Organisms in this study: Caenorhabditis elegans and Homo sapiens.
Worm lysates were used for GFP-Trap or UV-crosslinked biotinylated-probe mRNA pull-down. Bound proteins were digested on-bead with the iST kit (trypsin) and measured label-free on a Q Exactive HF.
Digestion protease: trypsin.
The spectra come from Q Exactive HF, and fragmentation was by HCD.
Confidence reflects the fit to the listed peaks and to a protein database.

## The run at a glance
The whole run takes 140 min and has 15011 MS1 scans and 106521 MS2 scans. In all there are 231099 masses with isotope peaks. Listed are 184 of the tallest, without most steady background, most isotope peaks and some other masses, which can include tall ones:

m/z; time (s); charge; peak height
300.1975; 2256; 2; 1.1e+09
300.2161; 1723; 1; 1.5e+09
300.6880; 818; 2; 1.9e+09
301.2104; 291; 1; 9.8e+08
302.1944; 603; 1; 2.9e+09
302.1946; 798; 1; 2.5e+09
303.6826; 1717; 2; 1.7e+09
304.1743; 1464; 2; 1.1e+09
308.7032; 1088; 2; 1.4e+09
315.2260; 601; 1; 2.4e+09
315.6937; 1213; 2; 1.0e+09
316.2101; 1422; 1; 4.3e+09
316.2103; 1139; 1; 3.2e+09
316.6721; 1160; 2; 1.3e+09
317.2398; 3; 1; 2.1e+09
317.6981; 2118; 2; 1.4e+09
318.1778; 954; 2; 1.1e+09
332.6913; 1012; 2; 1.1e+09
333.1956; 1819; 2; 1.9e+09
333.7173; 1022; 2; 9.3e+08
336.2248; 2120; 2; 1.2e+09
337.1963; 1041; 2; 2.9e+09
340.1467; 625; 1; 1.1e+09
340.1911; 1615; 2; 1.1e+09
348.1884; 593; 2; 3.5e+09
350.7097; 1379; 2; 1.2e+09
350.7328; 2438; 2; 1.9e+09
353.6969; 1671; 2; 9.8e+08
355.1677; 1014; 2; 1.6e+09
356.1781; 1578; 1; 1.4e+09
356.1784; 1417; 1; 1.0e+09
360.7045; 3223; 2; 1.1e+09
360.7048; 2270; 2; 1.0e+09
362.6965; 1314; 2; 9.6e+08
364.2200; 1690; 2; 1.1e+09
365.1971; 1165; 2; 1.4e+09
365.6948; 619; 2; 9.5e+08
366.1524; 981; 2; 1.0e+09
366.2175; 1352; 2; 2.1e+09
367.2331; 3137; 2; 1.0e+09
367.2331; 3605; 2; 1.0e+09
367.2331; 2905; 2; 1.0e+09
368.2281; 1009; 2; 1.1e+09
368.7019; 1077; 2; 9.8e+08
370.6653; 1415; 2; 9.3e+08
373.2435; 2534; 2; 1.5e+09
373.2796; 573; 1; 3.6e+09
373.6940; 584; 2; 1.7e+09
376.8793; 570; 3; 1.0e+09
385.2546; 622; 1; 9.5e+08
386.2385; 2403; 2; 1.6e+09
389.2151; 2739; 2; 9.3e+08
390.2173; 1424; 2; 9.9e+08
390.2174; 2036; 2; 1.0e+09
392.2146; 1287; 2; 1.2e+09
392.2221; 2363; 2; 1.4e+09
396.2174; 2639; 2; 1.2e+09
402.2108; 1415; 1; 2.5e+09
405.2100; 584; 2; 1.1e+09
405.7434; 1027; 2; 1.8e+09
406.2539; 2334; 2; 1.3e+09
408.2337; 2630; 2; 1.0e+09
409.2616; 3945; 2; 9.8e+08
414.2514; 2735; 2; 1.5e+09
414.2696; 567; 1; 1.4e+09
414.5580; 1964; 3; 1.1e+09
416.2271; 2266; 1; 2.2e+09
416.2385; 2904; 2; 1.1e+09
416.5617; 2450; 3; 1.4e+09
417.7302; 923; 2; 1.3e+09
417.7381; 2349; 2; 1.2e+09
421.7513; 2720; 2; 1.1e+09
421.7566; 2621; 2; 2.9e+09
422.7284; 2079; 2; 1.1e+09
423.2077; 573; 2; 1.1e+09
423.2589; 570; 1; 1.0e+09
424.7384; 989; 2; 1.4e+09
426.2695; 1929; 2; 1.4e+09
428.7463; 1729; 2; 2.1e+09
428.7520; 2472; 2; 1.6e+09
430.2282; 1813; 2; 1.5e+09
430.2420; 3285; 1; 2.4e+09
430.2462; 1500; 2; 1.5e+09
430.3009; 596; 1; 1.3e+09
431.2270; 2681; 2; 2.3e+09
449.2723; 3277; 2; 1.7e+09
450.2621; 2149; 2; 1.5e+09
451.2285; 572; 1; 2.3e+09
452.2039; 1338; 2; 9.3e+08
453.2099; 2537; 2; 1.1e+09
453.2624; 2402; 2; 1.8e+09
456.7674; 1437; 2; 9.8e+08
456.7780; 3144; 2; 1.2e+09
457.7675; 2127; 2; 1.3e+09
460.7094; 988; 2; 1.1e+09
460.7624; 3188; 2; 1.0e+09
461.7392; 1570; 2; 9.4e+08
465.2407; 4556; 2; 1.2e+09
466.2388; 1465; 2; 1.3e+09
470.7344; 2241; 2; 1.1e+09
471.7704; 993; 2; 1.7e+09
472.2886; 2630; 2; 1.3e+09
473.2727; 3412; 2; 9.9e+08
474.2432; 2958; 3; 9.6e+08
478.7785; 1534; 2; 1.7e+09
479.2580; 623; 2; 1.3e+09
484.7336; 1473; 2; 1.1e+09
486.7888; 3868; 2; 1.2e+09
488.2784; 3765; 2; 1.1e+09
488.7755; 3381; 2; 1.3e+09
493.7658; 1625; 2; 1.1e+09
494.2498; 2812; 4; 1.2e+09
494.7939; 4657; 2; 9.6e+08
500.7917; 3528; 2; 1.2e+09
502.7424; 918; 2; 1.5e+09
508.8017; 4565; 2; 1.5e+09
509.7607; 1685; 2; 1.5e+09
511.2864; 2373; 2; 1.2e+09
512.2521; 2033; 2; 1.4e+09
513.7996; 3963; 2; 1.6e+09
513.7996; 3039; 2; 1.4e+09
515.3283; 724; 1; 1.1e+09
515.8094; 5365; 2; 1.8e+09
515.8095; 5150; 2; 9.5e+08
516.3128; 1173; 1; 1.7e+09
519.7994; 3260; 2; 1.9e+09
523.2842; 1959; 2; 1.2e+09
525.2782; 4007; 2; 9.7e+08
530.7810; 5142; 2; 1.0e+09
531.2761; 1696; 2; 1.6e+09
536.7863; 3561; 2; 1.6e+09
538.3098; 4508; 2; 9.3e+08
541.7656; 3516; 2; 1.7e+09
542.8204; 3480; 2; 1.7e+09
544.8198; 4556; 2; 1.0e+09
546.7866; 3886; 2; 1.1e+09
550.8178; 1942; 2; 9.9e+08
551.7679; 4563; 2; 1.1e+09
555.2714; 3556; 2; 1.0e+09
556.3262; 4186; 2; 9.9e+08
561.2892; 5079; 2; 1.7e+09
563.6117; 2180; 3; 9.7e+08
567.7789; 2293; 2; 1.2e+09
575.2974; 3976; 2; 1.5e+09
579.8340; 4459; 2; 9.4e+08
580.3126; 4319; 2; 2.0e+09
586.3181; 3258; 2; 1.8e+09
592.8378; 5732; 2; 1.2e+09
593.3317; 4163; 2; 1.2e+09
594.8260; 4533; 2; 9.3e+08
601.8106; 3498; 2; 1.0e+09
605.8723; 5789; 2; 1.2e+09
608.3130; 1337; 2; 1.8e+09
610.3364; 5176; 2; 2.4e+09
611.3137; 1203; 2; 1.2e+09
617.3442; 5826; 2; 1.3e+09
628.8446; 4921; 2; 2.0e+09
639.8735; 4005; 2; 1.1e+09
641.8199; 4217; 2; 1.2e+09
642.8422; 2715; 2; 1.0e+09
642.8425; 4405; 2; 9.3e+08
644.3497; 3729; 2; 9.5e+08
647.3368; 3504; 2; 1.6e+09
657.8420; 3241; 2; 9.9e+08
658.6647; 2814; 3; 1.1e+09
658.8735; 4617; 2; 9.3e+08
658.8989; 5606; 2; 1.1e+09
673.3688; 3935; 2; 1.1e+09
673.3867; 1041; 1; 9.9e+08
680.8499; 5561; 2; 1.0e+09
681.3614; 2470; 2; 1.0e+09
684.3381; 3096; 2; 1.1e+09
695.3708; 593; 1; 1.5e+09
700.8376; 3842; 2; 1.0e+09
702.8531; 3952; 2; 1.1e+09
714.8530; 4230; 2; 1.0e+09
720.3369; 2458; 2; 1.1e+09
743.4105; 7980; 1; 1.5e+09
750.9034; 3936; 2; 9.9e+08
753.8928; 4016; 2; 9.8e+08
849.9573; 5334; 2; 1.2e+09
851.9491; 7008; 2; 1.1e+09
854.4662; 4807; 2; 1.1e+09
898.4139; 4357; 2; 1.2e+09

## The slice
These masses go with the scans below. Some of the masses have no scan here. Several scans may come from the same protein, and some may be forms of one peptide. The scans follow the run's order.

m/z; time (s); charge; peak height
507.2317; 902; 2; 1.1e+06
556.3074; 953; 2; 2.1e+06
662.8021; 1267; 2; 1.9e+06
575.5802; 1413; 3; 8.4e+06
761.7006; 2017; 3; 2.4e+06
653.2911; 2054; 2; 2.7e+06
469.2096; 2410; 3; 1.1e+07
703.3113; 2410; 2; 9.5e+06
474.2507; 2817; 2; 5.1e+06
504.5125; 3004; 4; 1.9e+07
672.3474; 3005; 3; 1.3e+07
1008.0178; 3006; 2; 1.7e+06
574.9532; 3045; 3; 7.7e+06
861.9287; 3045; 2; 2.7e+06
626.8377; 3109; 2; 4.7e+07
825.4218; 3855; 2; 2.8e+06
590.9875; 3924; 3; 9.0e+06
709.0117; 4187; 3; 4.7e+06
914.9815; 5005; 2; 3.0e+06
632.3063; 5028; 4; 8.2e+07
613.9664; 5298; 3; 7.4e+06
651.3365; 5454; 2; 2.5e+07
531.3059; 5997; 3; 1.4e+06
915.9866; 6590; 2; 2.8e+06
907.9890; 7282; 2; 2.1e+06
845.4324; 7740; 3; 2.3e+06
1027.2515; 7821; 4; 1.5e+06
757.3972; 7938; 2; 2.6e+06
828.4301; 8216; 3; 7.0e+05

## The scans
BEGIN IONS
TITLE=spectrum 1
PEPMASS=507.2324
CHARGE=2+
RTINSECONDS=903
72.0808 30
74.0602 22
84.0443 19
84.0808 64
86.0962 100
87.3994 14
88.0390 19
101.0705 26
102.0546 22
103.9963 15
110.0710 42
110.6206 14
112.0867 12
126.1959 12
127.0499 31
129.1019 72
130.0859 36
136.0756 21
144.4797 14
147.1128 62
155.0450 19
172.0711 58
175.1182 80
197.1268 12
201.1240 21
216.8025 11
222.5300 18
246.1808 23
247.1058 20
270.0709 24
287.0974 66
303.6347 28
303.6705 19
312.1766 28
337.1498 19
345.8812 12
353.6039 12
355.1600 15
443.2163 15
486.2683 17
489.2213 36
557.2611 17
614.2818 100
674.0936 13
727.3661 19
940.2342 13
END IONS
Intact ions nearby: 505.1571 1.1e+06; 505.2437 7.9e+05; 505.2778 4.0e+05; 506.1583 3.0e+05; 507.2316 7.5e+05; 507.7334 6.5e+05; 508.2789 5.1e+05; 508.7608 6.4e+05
Leading candidate: GNDLGNMHR [confident, 99%]
Peak identities:
  86.0962 imm. L/I
  88.0390 imm. D
  110.0710 imm. H
  112.0867 imm. R-NH3
  155.0450 b2-NH3
  172.0711 b2
  175.1182 y1
  270.0709 b3-NH3
  287.0974 b3
  312.1766 y2
  443.2163 y3
  557.2611 y4
  614.2818 y5
  727.3661 y6

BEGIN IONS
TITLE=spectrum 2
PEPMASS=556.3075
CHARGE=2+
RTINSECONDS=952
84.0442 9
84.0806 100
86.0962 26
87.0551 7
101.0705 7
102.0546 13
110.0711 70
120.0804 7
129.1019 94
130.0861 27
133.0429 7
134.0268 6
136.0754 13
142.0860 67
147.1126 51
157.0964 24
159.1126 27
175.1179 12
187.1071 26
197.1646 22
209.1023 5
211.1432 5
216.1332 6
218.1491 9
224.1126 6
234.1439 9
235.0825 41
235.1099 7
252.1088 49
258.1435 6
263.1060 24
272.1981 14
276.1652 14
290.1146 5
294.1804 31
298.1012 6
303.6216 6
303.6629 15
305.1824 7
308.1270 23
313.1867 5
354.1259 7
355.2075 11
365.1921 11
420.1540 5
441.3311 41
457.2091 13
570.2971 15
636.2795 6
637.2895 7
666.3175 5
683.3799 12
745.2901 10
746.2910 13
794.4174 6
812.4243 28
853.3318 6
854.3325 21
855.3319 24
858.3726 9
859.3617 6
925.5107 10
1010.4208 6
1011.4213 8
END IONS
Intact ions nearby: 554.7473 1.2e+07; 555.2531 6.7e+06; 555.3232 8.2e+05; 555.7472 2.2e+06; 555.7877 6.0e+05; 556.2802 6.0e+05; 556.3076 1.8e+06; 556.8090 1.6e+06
Leading candidate: K(cm)IEISQHAK [likely, 75%]
Peak identities:
  84.0442 imm. E-H2O
  84.0806 imm. K-NH3
  86.0962 imm. L/I
  101.0705 imm. Q
  102.0546 imm. E
  110.0711 imm. H
  129.1019 y1-H2O
  130.0861 y1-NH3
  147.1126 y1
  159.1126 a1
  218.1491 y2
  272.1981 a2
  355.2075 y3
  570.2971 y5
  683.3799 y6
  794.4174 y7-H2O
  812.4243 y7
  925.5107 y8

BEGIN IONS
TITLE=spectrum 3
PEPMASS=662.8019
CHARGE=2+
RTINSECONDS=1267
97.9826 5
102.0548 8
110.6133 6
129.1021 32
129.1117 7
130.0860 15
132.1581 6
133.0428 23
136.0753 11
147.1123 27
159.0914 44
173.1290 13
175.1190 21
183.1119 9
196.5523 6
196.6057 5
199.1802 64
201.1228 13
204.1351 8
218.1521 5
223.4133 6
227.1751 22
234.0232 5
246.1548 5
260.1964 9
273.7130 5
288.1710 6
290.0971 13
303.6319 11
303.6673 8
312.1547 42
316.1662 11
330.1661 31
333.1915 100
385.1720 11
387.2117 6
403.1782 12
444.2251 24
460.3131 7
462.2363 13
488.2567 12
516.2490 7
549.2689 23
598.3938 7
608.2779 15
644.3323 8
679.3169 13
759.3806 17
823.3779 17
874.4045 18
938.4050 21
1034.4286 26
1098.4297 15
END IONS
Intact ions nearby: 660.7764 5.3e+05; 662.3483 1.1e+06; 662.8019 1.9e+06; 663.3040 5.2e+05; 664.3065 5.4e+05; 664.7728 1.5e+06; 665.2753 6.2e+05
Leading candidate: IIC(cam)DGSASM(ox)QAR [confident, 99%]
Peak identities:
  129.1117 imm. R
  133.0428 imm. C(cam)
  175.1190 y1
  199.1802 a2
  227.1751 b2
  246.1548 y2
  387.2117 b3
  403.1782 y8-H2O²⁺
  608.2779 y5
  679.3169 y6
  823.3779 y8
  874.4045 y9-CH4SO
  938.4050 y9
  1034.4286 y10-CH4SO
  1098.4297 y10

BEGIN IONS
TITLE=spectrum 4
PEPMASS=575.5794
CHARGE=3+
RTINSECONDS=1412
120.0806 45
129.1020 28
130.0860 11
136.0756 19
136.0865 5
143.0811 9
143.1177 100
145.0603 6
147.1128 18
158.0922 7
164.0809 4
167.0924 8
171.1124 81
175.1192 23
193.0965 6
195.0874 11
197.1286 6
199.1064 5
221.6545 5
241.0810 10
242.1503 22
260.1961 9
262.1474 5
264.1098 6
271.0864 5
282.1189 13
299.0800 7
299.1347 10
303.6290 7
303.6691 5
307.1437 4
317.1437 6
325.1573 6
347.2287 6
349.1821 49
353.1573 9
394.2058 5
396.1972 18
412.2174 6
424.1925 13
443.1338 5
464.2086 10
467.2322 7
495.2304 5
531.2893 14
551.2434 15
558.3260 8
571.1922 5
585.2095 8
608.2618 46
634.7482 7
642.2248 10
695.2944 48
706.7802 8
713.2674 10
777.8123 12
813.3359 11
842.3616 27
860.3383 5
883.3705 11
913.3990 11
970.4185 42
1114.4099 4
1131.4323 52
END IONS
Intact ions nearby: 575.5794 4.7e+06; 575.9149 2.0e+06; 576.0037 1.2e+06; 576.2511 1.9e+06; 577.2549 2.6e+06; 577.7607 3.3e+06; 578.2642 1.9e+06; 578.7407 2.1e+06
Leading candidate: not identified

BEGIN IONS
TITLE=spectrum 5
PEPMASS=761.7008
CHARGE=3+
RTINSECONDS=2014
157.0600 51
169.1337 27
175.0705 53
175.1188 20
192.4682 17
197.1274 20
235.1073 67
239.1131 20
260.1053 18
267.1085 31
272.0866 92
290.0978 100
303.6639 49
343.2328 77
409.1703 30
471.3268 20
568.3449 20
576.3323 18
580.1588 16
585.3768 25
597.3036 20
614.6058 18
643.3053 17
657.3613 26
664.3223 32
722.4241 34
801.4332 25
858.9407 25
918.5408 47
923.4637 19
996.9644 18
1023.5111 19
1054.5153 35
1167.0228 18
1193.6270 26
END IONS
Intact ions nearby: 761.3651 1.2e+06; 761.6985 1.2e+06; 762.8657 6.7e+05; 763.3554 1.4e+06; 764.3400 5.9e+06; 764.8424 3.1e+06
Leading candidate: SSDFEDSAHLM(ox)QPVHNKPVK picked at isotope +1 [confident, 99%]
Peak identities:
  157.0600 b2-H2O
  169.1337 internal PV-CO
  175.0705 b2
  197.1274 internal PV
  272.0866 b3-H2O
  290.0978 b3
  343.2328 y3
  471.3268 y4
  568.3449 y5-NH3
  585.3768 y5
  722.4241 y6
  801.4332 y14²⁺
  858.9407 y15²⁺
  918.5408 y8
  923.4637 y16²⁺
  1054.5153 y18²⁺
  1193.6270 y10

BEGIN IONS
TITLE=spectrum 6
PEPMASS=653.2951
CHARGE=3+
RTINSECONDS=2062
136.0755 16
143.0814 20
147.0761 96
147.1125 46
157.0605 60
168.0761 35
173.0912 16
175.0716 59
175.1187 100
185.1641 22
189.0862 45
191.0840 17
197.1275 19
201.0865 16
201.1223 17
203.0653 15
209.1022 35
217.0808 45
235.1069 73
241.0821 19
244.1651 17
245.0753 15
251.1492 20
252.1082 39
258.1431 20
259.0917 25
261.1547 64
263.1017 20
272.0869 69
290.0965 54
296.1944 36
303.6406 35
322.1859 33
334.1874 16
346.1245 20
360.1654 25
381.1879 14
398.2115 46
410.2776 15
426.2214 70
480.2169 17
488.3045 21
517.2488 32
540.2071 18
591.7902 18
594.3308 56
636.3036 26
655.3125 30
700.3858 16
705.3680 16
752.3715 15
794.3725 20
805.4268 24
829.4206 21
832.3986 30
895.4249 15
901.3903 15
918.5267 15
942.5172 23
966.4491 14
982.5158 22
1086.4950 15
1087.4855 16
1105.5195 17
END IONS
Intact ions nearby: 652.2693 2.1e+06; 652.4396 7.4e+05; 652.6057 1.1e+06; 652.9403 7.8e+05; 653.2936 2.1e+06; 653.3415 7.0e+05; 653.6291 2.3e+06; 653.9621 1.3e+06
Leading candidate: SSDFEDSAHLM(ox)QPVHNK [probable, 90%]
Peak identities:
  147.0761 a2
  147.1125 y1
  157.0605 b2-H2O
  175.0716 b2
  261.1547 y2
  272.0869 b3-H2O
  290.0965 b3
  322.1859 internal AHL
  334.1874 internal PVH
  381.1879 y3-NH3
  398.2115 y3
  594.3308 y5
  705.3680 y6-NH3
  805.4268 y7-CH4SO
  982.5158 y8

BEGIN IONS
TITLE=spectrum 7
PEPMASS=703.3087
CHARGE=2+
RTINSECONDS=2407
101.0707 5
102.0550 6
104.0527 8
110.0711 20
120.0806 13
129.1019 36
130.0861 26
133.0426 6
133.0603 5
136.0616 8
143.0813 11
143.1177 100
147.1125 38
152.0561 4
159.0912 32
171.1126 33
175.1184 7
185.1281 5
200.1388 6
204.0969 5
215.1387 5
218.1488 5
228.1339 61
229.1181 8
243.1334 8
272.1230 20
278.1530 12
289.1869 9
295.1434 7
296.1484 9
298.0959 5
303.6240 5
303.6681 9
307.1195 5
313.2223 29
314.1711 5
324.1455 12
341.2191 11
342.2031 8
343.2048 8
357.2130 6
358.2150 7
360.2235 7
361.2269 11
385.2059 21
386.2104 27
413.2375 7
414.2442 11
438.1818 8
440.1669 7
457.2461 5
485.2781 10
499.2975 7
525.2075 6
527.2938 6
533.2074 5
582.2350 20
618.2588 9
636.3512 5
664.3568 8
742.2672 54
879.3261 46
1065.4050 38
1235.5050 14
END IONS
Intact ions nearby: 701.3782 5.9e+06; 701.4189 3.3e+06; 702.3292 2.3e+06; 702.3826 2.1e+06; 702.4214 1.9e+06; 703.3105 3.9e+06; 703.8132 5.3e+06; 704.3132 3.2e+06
Leading candidate: AVGIWHC(cam)GSC(cam)MK [confident, 99%]
Peak identities:
  104.0527 imm. M
  110.0711 imm. H
  129.1019 y1-H2O
  130.0861 y1-NH3
  133.0426 imm. C(cam)
  143.1177 a2
  147.1125 y1
  159.0912 imm. W
  171.1126 b2
  200.1388 a3
  228.1339 b3
  278.1530 y2
  296.1484 internal WH-CO
  298.0959 internal HC(cam)
  313.2223 a4
  324.1455 internal WH
  341.2191 b4
  438.1818 y3
  440.1669 y7²⁺
  527.2938 b5
  533.2074 y8²⁺
  582.2350 y5
  618.2588 y10²⁺
  664.3568 b6
  742.2672 y6
  879.3261 y7
  1065.4050 y8
  1235.5050 y10

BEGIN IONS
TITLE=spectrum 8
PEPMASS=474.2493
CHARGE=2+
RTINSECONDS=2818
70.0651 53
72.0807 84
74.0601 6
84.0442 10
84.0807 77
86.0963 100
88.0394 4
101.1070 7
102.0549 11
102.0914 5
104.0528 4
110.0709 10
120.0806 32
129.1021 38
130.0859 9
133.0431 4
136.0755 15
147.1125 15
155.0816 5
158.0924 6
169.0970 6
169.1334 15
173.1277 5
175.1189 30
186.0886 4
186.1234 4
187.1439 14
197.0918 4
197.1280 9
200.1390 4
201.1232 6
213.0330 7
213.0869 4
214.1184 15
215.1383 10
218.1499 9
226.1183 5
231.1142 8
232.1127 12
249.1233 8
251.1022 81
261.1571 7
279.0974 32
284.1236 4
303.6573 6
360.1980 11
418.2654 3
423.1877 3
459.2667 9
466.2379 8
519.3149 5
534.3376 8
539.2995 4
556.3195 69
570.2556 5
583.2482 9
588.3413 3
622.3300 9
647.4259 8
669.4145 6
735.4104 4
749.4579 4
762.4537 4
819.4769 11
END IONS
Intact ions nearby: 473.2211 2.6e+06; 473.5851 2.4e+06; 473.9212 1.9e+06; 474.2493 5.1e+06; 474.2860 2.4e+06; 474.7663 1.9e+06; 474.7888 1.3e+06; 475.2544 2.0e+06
Leading candidate: DYLPVGQR [confident, 99%]
Peak identities:
  70.0651 imm. P
  72.0807 imm. V
  84.0442 imm. Q-NH3
  86.0963 imm. L/I
  88.0394 a1
  136.0755 imm. Y
  158.0924 y1-NH3
  169.1334 internal PV-CO
  175.1189 y1
  186.0886 internal GQ
  197.1280 internal PV
  251.1022 a2
  279.0974 b2
  360.1980 y3
  459.2667 y4
  556.3195 y5

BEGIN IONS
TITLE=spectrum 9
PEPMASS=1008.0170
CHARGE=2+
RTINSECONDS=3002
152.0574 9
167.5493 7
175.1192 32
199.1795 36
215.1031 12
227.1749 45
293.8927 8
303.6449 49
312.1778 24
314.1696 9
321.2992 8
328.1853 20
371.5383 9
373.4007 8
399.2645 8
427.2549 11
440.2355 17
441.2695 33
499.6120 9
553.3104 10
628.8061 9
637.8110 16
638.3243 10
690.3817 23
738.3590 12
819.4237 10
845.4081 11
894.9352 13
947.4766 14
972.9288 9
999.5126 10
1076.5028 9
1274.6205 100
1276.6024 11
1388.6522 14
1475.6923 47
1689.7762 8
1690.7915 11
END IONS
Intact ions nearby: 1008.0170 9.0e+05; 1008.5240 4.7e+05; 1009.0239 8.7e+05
Leading candidate: ILVDVSNPTEQEHLQHR [confident, 99%]
Peak identities:
  175.1192 y1
  199.1795 a2
  215.1031 internal VD
  227.1749 b2
  312.1778 y2
  314.1696 internal VDV
  328.1853 internal LVD
  427.2549 internal LVDV
  440.2355 y3
  441.2695 b4
  553.3104 y4
  628.8061 y10-H2O²⁺
  637.8110 y10²⁺
  690.3817 y5
  738.3590 y12²⁺
  819.4237 y6
  845.4081 y14²⁺
  894.9352 y15²⁺
  947.4766 y7
  999.5126 p-NH3²⁺
  1076.5028 y8
  1274.6205 y10
  1388.6522 y11
  1475.6923 y12
  1689.7762 y14
  1690.7915 y14+i

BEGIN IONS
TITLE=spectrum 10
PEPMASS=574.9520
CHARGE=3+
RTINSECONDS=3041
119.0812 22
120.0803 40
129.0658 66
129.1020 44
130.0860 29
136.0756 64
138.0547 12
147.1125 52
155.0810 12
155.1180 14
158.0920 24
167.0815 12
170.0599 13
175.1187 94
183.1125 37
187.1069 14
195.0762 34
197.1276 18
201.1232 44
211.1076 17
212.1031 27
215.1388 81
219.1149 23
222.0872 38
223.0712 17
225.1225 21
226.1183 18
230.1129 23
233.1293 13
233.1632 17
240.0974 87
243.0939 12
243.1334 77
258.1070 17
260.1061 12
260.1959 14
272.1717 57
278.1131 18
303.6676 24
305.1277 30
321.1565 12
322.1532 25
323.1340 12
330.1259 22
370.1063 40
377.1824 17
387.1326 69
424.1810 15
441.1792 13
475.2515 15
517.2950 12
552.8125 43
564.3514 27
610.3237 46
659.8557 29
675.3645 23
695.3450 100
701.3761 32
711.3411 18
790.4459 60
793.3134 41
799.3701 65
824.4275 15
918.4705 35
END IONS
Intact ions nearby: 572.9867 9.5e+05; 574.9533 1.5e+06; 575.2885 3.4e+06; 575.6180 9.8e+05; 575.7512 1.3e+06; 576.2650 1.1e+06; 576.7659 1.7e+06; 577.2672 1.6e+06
Leading candidate: EQM(ox)VDASRPELLYR [confident, 99%]
Peak identities:
  136.0756 imm. Y
  158.0920 y1-NH3
  175.1187 y1
  230.1129 a2
  240.0974 b2-H2O
  258.1070 b2
  321.1565 y2-NH3
  387.1326 b3-H2O
  517.2950 y8²⁺
  552.8125 y9²⁺
  564.3514 y4
  610.3237 y10²⁺
  659.8557 y11²⁺
  790.4459 y6

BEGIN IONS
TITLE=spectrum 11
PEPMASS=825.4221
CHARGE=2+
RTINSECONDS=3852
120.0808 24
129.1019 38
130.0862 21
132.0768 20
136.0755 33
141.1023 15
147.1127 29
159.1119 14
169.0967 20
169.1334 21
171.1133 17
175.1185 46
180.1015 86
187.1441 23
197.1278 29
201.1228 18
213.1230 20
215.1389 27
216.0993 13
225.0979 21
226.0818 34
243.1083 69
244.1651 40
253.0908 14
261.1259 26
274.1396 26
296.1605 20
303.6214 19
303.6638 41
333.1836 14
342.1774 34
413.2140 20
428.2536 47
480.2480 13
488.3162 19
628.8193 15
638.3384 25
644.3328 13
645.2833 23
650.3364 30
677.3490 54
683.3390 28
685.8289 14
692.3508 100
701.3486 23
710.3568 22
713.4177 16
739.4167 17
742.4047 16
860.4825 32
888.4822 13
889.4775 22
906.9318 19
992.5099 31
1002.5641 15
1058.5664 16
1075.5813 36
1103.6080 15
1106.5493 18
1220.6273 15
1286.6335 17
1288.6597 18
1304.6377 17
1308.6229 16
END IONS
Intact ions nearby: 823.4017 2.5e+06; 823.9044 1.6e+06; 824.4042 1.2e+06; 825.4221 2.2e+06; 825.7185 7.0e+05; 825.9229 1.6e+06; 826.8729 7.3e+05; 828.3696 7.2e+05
Leading candidate: no peptide assigned

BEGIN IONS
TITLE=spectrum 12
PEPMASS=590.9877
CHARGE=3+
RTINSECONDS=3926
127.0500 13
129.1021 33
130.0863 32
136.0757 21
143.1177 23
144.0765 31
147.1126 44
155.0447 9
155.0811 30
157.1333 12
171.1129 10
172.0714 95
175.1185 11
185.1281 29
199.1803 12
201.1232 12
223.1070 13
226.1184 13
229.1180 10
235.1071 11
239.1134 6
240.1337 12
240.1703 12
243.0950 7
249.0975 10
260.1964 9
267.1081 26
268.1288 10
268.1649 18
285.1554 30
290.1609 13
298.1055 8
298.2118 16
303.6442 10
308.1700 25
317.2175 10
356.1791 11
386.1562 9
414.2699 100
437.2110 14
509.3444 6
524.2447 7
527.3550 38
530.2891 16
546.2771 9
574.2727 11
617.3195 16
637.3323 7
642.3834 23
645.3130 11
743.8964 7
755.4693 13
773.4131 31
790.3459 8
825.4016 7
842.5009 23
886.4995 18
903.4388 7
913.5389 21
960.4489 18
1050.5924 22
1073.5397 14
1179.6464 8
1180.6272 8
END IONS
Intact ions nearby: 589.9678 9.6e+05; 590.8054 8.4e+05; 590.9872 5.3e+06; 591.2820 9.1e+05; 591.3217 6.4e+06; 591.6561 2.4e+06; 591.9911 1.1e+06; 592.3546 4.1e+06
Leading candidate: NGIGIHEHASIDLPGIK [confident, 99%]
Peak identities:
  129.1021 y1-H2O
  130.0863 y1-NH3
  143.1177 internal GI-CO
  144.0765 a2
  147.1126 y1
  155.0447 b2-NH3
  155.0811 internal PG
  171.1129 internal GI
  172.0714 b2
  201.1232 internal SI
  229.1180 internal ID
  239.1134 internal HE-CO
  249.0975 internal HE-H2O
  260.1964 y2
  267.1081 internal HE
  268.1288 b3-NH3
  268.1649 internal LPG
  285.1554 b3
  308.1700 internal GIH
  317.2175 y3
  414.2699 y4
  437.2110 internal GIHE
  527.3550 y5
  642.3834 y6
  743.8964 y14²⁺
  755.4693 y7
  842.5009 y8
  913.5389 y9
  1050.5924 y10
  1179.6464 y11

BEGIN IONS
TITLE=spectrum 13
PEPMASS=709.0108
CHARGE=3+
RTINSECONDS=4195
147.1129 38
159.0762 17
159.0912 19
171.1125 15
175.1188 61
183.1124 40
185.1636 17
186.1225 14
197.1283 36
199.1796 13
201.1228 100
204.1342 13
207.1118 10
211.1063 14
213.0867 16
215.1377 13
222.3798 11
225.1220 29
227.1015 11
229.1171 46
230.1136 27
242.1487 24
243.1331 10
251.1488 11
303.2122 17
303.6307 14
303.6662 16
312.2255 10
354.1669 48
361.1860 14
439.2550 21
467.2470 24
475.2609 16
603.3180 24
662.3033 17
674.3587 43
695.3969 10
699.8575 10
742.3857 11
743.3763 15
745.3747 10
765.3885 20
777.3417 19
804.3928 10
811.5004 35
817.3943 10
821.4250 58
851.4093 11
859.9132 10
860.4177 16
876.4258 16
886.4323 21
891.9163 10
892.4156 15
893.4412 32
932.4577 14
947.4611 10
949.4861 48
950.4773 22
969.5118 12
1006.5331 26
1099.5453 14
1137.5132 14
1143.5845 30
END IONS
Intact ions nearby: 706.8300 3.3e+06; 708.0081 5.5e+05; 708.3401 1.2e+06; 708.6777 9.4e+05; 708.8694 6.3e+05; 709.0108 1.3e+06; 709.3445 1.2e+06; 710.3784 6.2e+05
Leading candidate: EVLGSGM(ox)QYHLQSNEFLR picked at isotope +1 [probable, 90%]
Peak identities:
  175.1188 y1
  201.1228 a2
  211.1063 b2-H2O
  229.1171 b2
  765.3885 y6
  859.9132 y15-CH4SO²⁺
  860.4177 y15-CH4SO²⁺+i
  876.4258 y7-NH3
  891.9163 y15²⁺
  892.4156 y15²⁺+i
  893.4412 y7
  1006.5331 y8
  1143.5845 y9

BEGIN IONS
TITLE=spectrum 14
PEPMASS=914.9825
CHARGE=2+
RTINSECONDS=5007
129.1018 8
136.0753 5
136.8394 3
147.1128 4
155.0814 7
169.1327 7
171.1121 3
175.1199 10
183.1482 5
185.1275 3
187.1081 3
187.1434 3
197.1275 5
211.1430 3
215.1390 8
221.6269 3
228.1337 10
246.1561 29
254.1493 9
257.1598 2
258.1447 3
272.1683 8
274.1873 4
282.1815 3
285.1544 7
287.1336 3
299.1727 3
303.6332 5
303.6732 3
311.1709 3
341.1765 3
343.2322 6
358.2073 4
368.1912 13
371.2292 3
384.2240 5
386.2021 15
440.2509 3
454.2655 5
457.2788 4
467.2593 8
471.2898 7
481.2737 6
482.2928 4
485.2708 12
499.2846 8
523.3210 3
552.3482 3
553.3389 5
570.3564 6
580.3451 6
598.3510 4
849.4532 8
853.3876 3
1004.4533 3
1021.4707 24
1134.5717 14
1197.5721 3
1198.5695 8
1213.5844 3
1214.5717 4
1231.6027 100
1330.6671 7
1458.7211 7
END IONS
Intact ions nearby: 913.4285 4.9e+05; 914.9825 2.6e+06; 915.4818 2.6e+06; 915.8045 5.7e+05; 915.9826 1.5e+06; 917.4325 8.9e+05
Leading candidate: ITGVGAVPLPASGNSFDAR [confident, 99%]
Peak identities:
  171.1121 internal AV
  175.1199 y1
  183.1482 internal PL-CO
  187.1434 a2
  197.1275 b2-H2O
  211.1430 internal PL
  215.1390 b2
  228.1337 internal VGA
  246.1561 y2
  254.1493 b3-H2O
  258.1447 internal TGV
  282.1815 internal LPA
  285.1544 internal GVGA
  343.2322 a4
  371.2292 b4
  471.2898 a6
  481.2737 b6-H2O
  499.2846 b6
  580.3451 b7-H2O
  598.3510 b7
  853.3876 y8
  1004.4533 y10-NH3
  1021.4707 y10
  1134.5717 y11
  1213.5844 y12-H2O
  1214.5717 y12-NH3
  1231.6027 y12
  1330.6671 y13
  1458.7211 y15

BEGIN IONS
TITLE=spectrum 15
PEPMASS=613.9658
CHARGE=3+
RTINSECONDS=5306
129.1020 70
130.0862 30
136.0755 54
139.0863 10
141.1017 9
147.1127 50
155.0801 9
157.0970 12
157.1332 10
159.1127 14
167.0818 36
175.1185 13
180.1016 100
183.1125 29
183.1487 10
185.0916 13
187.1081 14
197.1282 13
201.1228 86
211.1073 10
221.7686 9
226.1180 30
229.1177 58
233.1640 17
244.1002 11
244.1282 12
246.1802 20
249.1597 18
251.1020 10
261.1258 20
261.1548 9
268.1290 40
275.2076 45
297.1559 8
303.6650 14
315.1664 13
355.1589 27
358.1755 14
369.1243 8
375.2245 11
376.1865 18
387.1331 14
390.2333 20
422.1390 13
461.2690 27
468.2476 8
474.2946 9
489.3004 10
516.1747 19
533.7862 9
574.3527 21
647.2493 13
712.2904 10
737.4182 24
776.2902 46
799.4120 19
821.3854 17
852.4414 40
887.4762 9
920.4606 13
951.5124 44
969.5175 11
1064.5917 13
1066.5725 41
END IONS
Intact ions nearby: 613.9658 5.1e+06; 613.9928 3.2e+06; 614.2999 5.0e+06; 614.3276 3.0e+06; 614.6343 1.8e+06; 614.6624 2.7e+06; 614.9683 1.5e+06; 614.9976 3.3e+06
Leading candidate: LM(ox)C(cam)PQ(deam)EIVDYIADKK [probable, 95%]
Peak identities:
  129.1020 y1-H2O
  130.0862 y1-NH3
  136.0755 imm. Y
  147.1127 y1
  187.1081 y3-NH3²⁺
  197.1282 b2-CH4SO
  261.1258 b2
  275.2076 y2
  315.1664 internal ADK
  387.1331 internal C(cam)PQ(deam)
  390.2333 y3
  461.2690 y4
  516.1747 internal C(cam)PQ(deam)E
  574.3527 y5
  647.2493 b5
  712.2904 b6-CH4SO
  737.4182 y6
  776.2902 b6
  852.4414 y7
  951.5124 y8
  1064.5917 y9

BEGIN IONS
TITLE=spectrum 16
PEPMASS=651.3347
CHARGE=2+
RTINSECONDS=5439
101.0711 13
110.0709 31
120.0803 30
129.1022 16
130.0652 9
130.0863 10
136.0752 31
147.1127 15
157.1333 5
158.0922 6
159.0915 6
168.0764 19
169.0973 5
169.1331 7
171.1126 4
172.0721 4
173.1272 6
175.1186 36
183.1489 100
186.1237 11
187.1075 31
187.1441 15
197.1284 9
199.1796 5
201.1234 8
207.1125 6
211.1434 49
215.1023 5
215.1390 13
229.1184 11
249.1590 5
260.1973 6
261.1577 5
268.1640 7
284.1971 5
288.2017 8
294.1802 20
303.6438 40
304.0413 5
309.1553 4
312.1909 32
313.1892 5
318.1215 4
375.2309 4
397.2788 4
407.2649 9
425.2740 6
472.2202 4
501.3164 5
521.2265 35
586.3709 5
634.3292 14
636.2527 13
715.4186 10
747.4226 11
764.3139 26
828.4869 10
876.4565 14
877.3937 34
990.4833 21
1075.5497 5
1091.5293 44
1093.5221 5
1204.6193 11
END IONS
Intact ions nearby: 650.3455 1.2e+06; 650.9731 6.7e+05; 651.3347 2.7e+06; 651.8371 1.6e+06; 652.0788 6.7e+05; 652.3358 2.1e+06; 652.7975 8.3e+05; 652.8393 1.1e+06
Leading candidate: PLTLLQDWC(cam)R [confident, 99%]
Peak identities:
  101.0711 imm. Q
  158.0922 y1-NH3
  159.0915 imm. W
  175.1186 y1
  183.1489 a2
  187.1441 internal LT-CO
  197.1284 internal LT-H2O
  211.1434 b2
  215.1390 internal LT
  284.1971 a3
  294.1802 b3-H2O
  312.1909 b3
  318.1215 y2-NH3
  397.2788 a4
  407.2649 b4-H2O
  425.2740 b4
  521.2265 y3
  636.2527 y4
  764.3139 y5
  877.3937 y6
  990.4833 y7
  1091.5293 y8
  1204.6193 y9

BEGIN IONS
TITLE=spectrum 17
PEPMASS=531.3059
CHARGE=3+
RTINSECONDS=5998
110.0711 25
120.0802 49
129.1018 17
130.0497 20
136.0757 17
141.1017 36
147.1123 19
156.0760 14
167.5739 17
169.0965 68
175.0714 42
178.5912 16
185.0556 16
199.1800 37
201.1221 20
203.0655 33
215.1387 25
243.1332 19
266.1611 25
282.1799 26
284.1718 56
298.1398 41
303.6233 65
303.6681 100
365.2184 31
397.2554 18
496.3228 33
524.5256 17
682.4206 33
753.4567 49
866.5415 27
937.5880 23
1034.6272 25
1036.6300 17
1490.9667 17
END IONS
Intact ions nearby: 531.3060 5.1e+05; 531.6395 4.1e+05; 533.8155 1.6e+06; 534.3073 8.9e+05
Leading candidate: DSLLEPALASVVIHK [confident, 99%]
Peak identities:
  110.0711 imm. H
  129.1018 y1-H2O
  141.1017 internal PA-CO
  147.1123 y1
  169.0965 internal PA
  175.0714 a2
  185.0556 b2-H2O
  201.1221 internal SL
  203.0655 b2
  215.1387 internal LE-CO
  243.1332 internal LE
  266.1611 y2-H2O
  282.1799 internal PAL
  284.1718 y2
  298.1398 b3-H2O
  397.2554 y3
  496.3228 y4
  682.4206 y6
  753.4567 y7
  866.5415 y8
  937.5880 y9
  1034.6272 y10

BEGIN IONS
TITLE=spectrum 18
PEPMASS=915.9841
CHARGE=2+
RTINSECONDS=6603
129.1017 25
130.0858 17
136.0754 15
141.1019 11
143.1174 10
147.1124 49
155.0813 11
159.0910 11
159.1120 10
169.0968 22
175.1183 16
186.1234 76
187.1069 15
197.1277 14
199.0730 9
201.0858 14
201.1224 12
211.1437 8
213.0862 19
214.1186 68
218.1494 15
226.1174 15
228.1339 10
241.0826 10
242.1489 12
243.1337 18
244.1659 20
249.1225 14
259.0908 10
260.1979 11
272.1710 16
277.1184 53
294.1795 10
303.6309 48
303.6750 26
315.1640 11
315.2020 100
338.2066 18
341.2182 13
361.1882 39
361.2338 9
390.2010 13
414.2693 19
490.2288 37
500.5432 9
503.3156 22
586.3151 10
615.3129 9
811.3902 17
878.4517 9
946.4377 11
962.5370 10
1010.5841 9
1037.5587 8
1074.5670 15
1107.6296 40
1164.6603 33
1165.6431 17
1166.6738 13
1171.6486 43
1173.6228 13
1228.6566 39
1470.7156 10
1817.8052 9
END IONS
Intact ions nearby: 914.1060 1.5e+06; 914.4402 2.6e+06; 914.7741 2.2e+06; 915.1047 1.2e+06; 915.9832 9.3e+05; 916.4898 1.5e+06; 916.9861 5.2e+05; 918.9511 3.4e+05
Leading candidate: NVFELGPPVM(ox)LDAATLK [confident, 99%]
Peak identities:
  129.1017 y1-H2O
  130.0858 y1-NH3
  147.1124 y1
  186.1234 a2
  214.1186 b2
  260.1979 y2
  294.1795 internal PPV
  361.1882 b3
  390.2010 internal FEL
  414.2693 y4-H2O
  490.2288 b4
  503.3156 y5
  586.3151 y11²⁺
  878.4517 y8
  1010.5841 y10-CH4SO
  1074.5670 y10
  1164.6603 y12-CH4SO
  1171.6486 y11
  1228.6566 y12
  1470.7156 b14

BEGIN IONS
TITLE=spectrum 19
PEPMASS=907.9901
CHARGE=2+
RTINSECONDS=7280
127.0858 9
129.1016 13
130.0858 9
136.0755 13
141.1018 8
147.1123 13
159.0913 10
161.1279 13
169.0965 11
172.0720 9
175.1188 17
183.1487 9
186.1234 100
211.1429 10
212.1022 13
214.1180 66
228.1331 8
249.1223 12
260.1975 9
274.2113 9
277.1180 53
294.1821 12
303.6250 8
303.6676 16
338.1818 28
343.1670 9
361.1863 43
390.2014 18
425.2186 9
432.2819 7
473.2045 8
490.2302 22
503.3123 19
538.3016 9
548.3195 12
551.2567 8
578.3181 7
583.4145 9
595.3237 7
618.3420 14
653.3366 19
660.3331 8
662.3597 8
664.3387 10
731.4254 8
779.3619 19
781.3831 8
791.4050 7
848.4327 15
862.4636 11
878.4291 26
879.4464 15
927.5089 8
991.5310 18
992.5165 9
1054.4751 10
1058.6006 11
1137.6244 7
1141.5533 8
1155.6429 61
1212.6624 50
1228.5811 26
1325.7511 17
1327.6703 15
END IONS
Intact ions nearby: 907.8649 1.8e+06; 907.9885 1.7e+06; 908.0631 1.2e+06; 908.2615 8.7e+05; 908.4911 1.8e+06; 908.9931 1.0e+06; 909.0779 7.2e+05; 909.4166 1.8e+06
Against scan 18, this peptide measures about 15.99 Da lighter. Shared peaks include that scan's b2, b3, b4, y1, y2 and y5. Shifted by that mass, divided by the ion's charge: that scan's y8 to 862.4636, y10 to 1058.6006, y11 to 1155.6429, y11²⁺ to 578.3181, y12 to 1212.6624.
Leading candidate: NVFELGPPVMLDAATLK [confident, 99%]
Peak identities:
  129.1016 y1-H2O
  130.0858 y1-NH3
  147.1123 y1
  186.1234 a2
  214.1180 b2
  249.1223 internal FE-CO
  260.1975 y2
  277.1180 internal FE
  294.1821 internal PPV
  361.1863 b3
  390.2014 internal FEL
  425.2186 internal PPVM
  432.2819 y4
  473.2045 b4-NH3
  490.2302 b4
  503.3123 y5
  538.3016 internal PPVML
  578.3181 y11²⁺
  618.3420 y6
  660.3331 b6
  731.4254 y7
  862.4636 y8
  1058.6006 y10
  1137.6244 y11-H2O
  1155.6429 y11
  1212.6624 y12
  1325.7511 y13

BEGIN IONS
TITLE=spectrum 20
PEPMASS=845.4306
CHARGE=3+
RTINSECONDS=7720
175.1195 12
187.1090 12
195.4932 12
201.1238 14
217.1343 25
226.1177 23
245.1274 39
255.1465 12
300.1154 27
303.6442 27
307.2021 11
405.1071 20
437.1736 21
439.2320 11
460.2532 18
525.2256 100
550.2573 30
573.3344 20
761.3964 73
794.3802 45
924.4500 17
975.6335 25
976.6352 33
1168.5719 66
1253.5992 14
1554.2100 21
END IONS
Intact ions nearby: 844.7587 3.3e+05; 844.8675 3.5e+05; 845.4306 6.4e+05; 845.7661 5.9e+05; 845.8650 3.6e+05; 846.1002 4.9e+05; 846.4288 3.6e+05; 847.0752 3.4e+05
Leading candidate: Q(-nh3)SHTLPFPPPPALPFYPASAYPR [unlikely, 35%]
Peak identities:
  175.1195 y1
  245.1274 y4-NH3²⁺
  255.1465 y2-NH3
  437.1736 b4
  439.2320 internal PFPP
  460.2532 internal PPPPA
  550.2573 b5
  573.3344 internal PPPPAL
  761.3964 y7
  794.3802 b7
  924.4500 y8
  1168.5719 y10

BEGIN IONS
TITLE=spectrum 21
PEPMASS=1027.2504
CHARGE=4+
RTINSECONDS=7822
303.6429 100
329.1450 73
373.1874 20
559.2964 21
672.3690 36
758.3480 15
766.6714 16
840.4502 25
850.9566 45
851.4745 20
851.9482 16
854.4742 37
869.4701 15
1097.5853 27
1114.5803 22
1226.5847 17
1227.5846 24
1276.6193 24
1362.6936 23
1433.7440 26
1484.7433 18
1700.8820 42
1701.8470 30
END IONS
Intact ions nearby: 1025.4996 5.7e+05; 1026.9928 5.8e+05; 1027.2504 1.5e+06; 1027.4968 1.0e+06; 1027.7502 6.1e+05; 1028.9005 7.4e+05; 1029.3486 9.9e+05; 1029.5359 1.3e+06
Leading candidate: NVDVSENEM(ox)EEIFHQILQTMPGIATFSSRPQAVQGGK picked at isotope +2 [unlikely, 30%]; else NVDVSENEMEEIFHQILQTM(ox)PGIATFSSRPQAVQGGK picked at isotope +2 [unlikely, 25%]
The site of the modification is ambiguous.
Peak identities (top candidate):
  329.1450 b3
  850.9566 y17²⁺
  1097.5853 y11-NH3
  1114.5803 y11
  1362.6936 y13
  1433.7440 y14
  1700.8820 y17

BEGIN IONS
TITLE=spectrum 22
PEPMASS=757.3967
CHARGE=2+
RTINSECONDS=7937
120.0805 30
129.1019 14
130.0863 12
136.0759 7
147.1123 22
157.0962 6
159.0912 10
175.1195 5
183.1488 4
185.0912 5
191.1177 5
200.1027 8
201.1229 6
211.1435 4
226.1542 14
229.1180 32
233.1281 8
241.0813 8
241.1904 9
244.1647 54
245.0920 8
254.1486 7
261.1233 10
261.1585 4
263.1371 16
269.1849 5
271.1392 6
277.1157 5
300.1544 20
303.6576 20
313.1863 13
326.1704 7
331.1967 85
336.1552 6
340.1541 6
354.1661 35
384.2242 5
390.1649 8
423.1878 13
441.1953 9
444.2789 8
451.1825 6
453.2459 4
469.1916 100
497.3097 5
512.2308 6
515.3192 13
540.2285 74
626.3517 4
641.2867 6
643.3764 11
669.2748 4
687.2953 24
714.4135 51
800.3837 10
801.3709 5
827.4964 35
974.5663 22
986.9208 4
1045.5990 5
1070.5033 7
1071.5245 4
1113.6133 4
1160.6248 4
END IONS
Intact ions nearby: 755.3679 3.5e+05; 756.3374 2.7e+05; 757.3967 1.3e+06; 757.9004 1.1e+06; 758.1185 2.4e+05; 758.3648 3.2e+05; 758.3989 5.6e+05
Leading candidate: (pyro)-QELDAFLAQALSPK [confident, 99%]
Peak identities:
  120.0805 imm. F
  129.1019 y1-H2O
  130.0863 y1-NH3
  147.1123 y1
  157.0962 internal SP-CO
  185.0912 internal SP
  200.1027 internal AQ
  201.1229 internal LS
  226.1542 y2-H2O
  229.1180 internal LD
  241.0813 b2
  244.1647 y2
  261.1585 internal FL
  271.1392 internal AQA
  300.1544 internal LDA
  313.1863 y3-H2O
  326.1704 a3
  331.1967 y3
  336.1552 b3-H2O
  354.1661 b3
  384.2242 internal LAQA
  441.1953 a4
  444.2789 y4
  451.1825 b4-H2O
  469.1916 b4
  497.3097 y5-H2O
  512.2308 a5
  515.3192 y5
  540.2285 b5
  626.3517 y6-NH3
  643.3764 y6
  687.2953 b6
  714.4135 y7
  800.3837 b7
  827.4964 y8
  974.5663 y9
  1045.5990 y10
  1070.5033 b10
  1160.6248 y11

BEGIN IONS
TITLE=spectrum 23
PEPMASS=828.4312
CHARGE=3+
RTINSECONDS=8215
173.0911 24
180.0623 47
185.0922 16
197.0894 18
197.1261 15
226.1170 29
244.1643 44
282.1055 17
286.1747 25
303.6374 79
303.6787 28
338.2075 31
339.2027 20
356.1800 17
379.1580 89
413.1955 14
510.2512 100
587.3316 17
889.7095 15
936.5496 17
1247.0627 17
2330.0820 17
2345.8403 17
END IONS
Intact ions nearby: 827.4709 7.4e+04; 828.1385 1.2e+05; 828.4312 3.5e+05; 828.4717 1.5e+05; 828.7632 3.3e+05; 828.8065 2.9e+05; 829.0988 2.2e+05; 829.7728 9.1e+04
Leading candidate: no peptide assigned

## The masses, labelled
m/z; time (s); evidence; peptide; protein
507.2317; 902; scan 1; GNDLGNMHR; MTIF3
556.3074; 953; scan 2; K(cm)IEISQHAK (uncertain); RPL37A, if the peptide is right
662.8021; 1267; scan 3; IIC(cam)DGSASM(ox)QAR; IFRD1
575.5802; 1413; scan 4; unassigned; -
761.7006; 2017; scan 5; SSDFEDSAHLM(ox)QPVHNKPVK picked at isotope +1; DUSP11
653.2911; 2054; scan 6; SSDFEDSAHLM(ox)QPVHNK; DUSP11
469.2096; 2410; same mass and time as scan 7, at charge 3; AVGIWHC(cam)GSC(cam)MK; RPL37A
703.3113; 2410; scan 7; AVGIWHC(cam)GSC(cam)MK; RPL37A
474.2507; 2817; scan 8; DYLPVGQR; DUSP11
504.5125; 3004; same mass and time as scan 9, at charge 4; ILVDVSNPTEQEHLQHR; STEAP3
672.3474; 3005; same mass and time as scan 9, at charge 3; ILVDVSNPTEQEHLQHR; STEAP3
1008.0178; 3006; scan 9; ILVDVSNPTEQEHLQHR; STEAP3
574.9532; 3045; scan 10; EQM(ox)VDASRPELLYR; MGAT1
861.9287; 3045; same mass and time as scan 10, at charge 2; EQM(ox)VDASRPELLYR; MGAT1
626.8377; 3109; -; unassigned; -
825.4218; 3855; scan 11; unassigned; -
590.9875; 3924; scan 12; NGIGIHEHASIDLPGIK; DDB1
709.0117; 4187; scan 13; EVLGSGM(ox)QYHLQSNEFLR picked at isotope +1; IFRD1
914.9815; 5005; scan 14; ITGVGAVPLPASGNSFDAR; PNMA3
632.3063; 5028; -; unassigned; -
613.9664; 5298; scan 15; LM(ox)C(cam)PQ(deam)EIVDYIADKK; NDUFAB1
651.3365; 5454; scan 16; PLTLLQDWC(cam)R; PNMA3
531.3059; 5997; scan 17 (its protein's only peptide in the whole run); DSLLEPALASVVIHK; FIGNL1 (rests on one peptide)
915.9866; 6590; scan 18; NVFELGPPVM(ox)LDAATLK; IFRD1
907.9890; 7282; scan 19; NVFELGPPVMLDAATLK; IFRD1
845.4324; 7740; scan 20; Q(-nh3)SHTLPFPPPPALPFYPASAYPR (only a guess); FAM120A, if the peptide is right
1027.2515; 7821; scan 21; NVDVSENEM(ox)EEIFHQILQTMPGIATFSSRPQAVQGGK picked at isotope +2 (only a guess); MTIF3, if the peptide is right
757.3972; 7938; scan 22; (pyro)-QELDAFLAQALSPK; FAM120A
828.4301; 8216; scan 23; unassigned; -

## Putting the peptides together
- Scans 3, 13, 18 and 19: 3 peptides of Interferon-related developmental regulator 1 (IFRD1, O00458, Homo sapiens). These scans cover residues 176-187 and 379-413 of its 451 residues.
- Scans 5, 6 and 8: 3 peptides of RNA/RNP complex-1-interacting phosphatase (DUSP11, O75319, Homo sapiens). These scans cover residues 37-44 and 215-234 of its 330 residues.
- Scans 14 and 16: 2 peptides of Paraneoplastic antigen Ma3 (PNMA3, Q9UL41, Homo sapiens). These scans cover residues 2-11 and 360-378 of its 463 residues.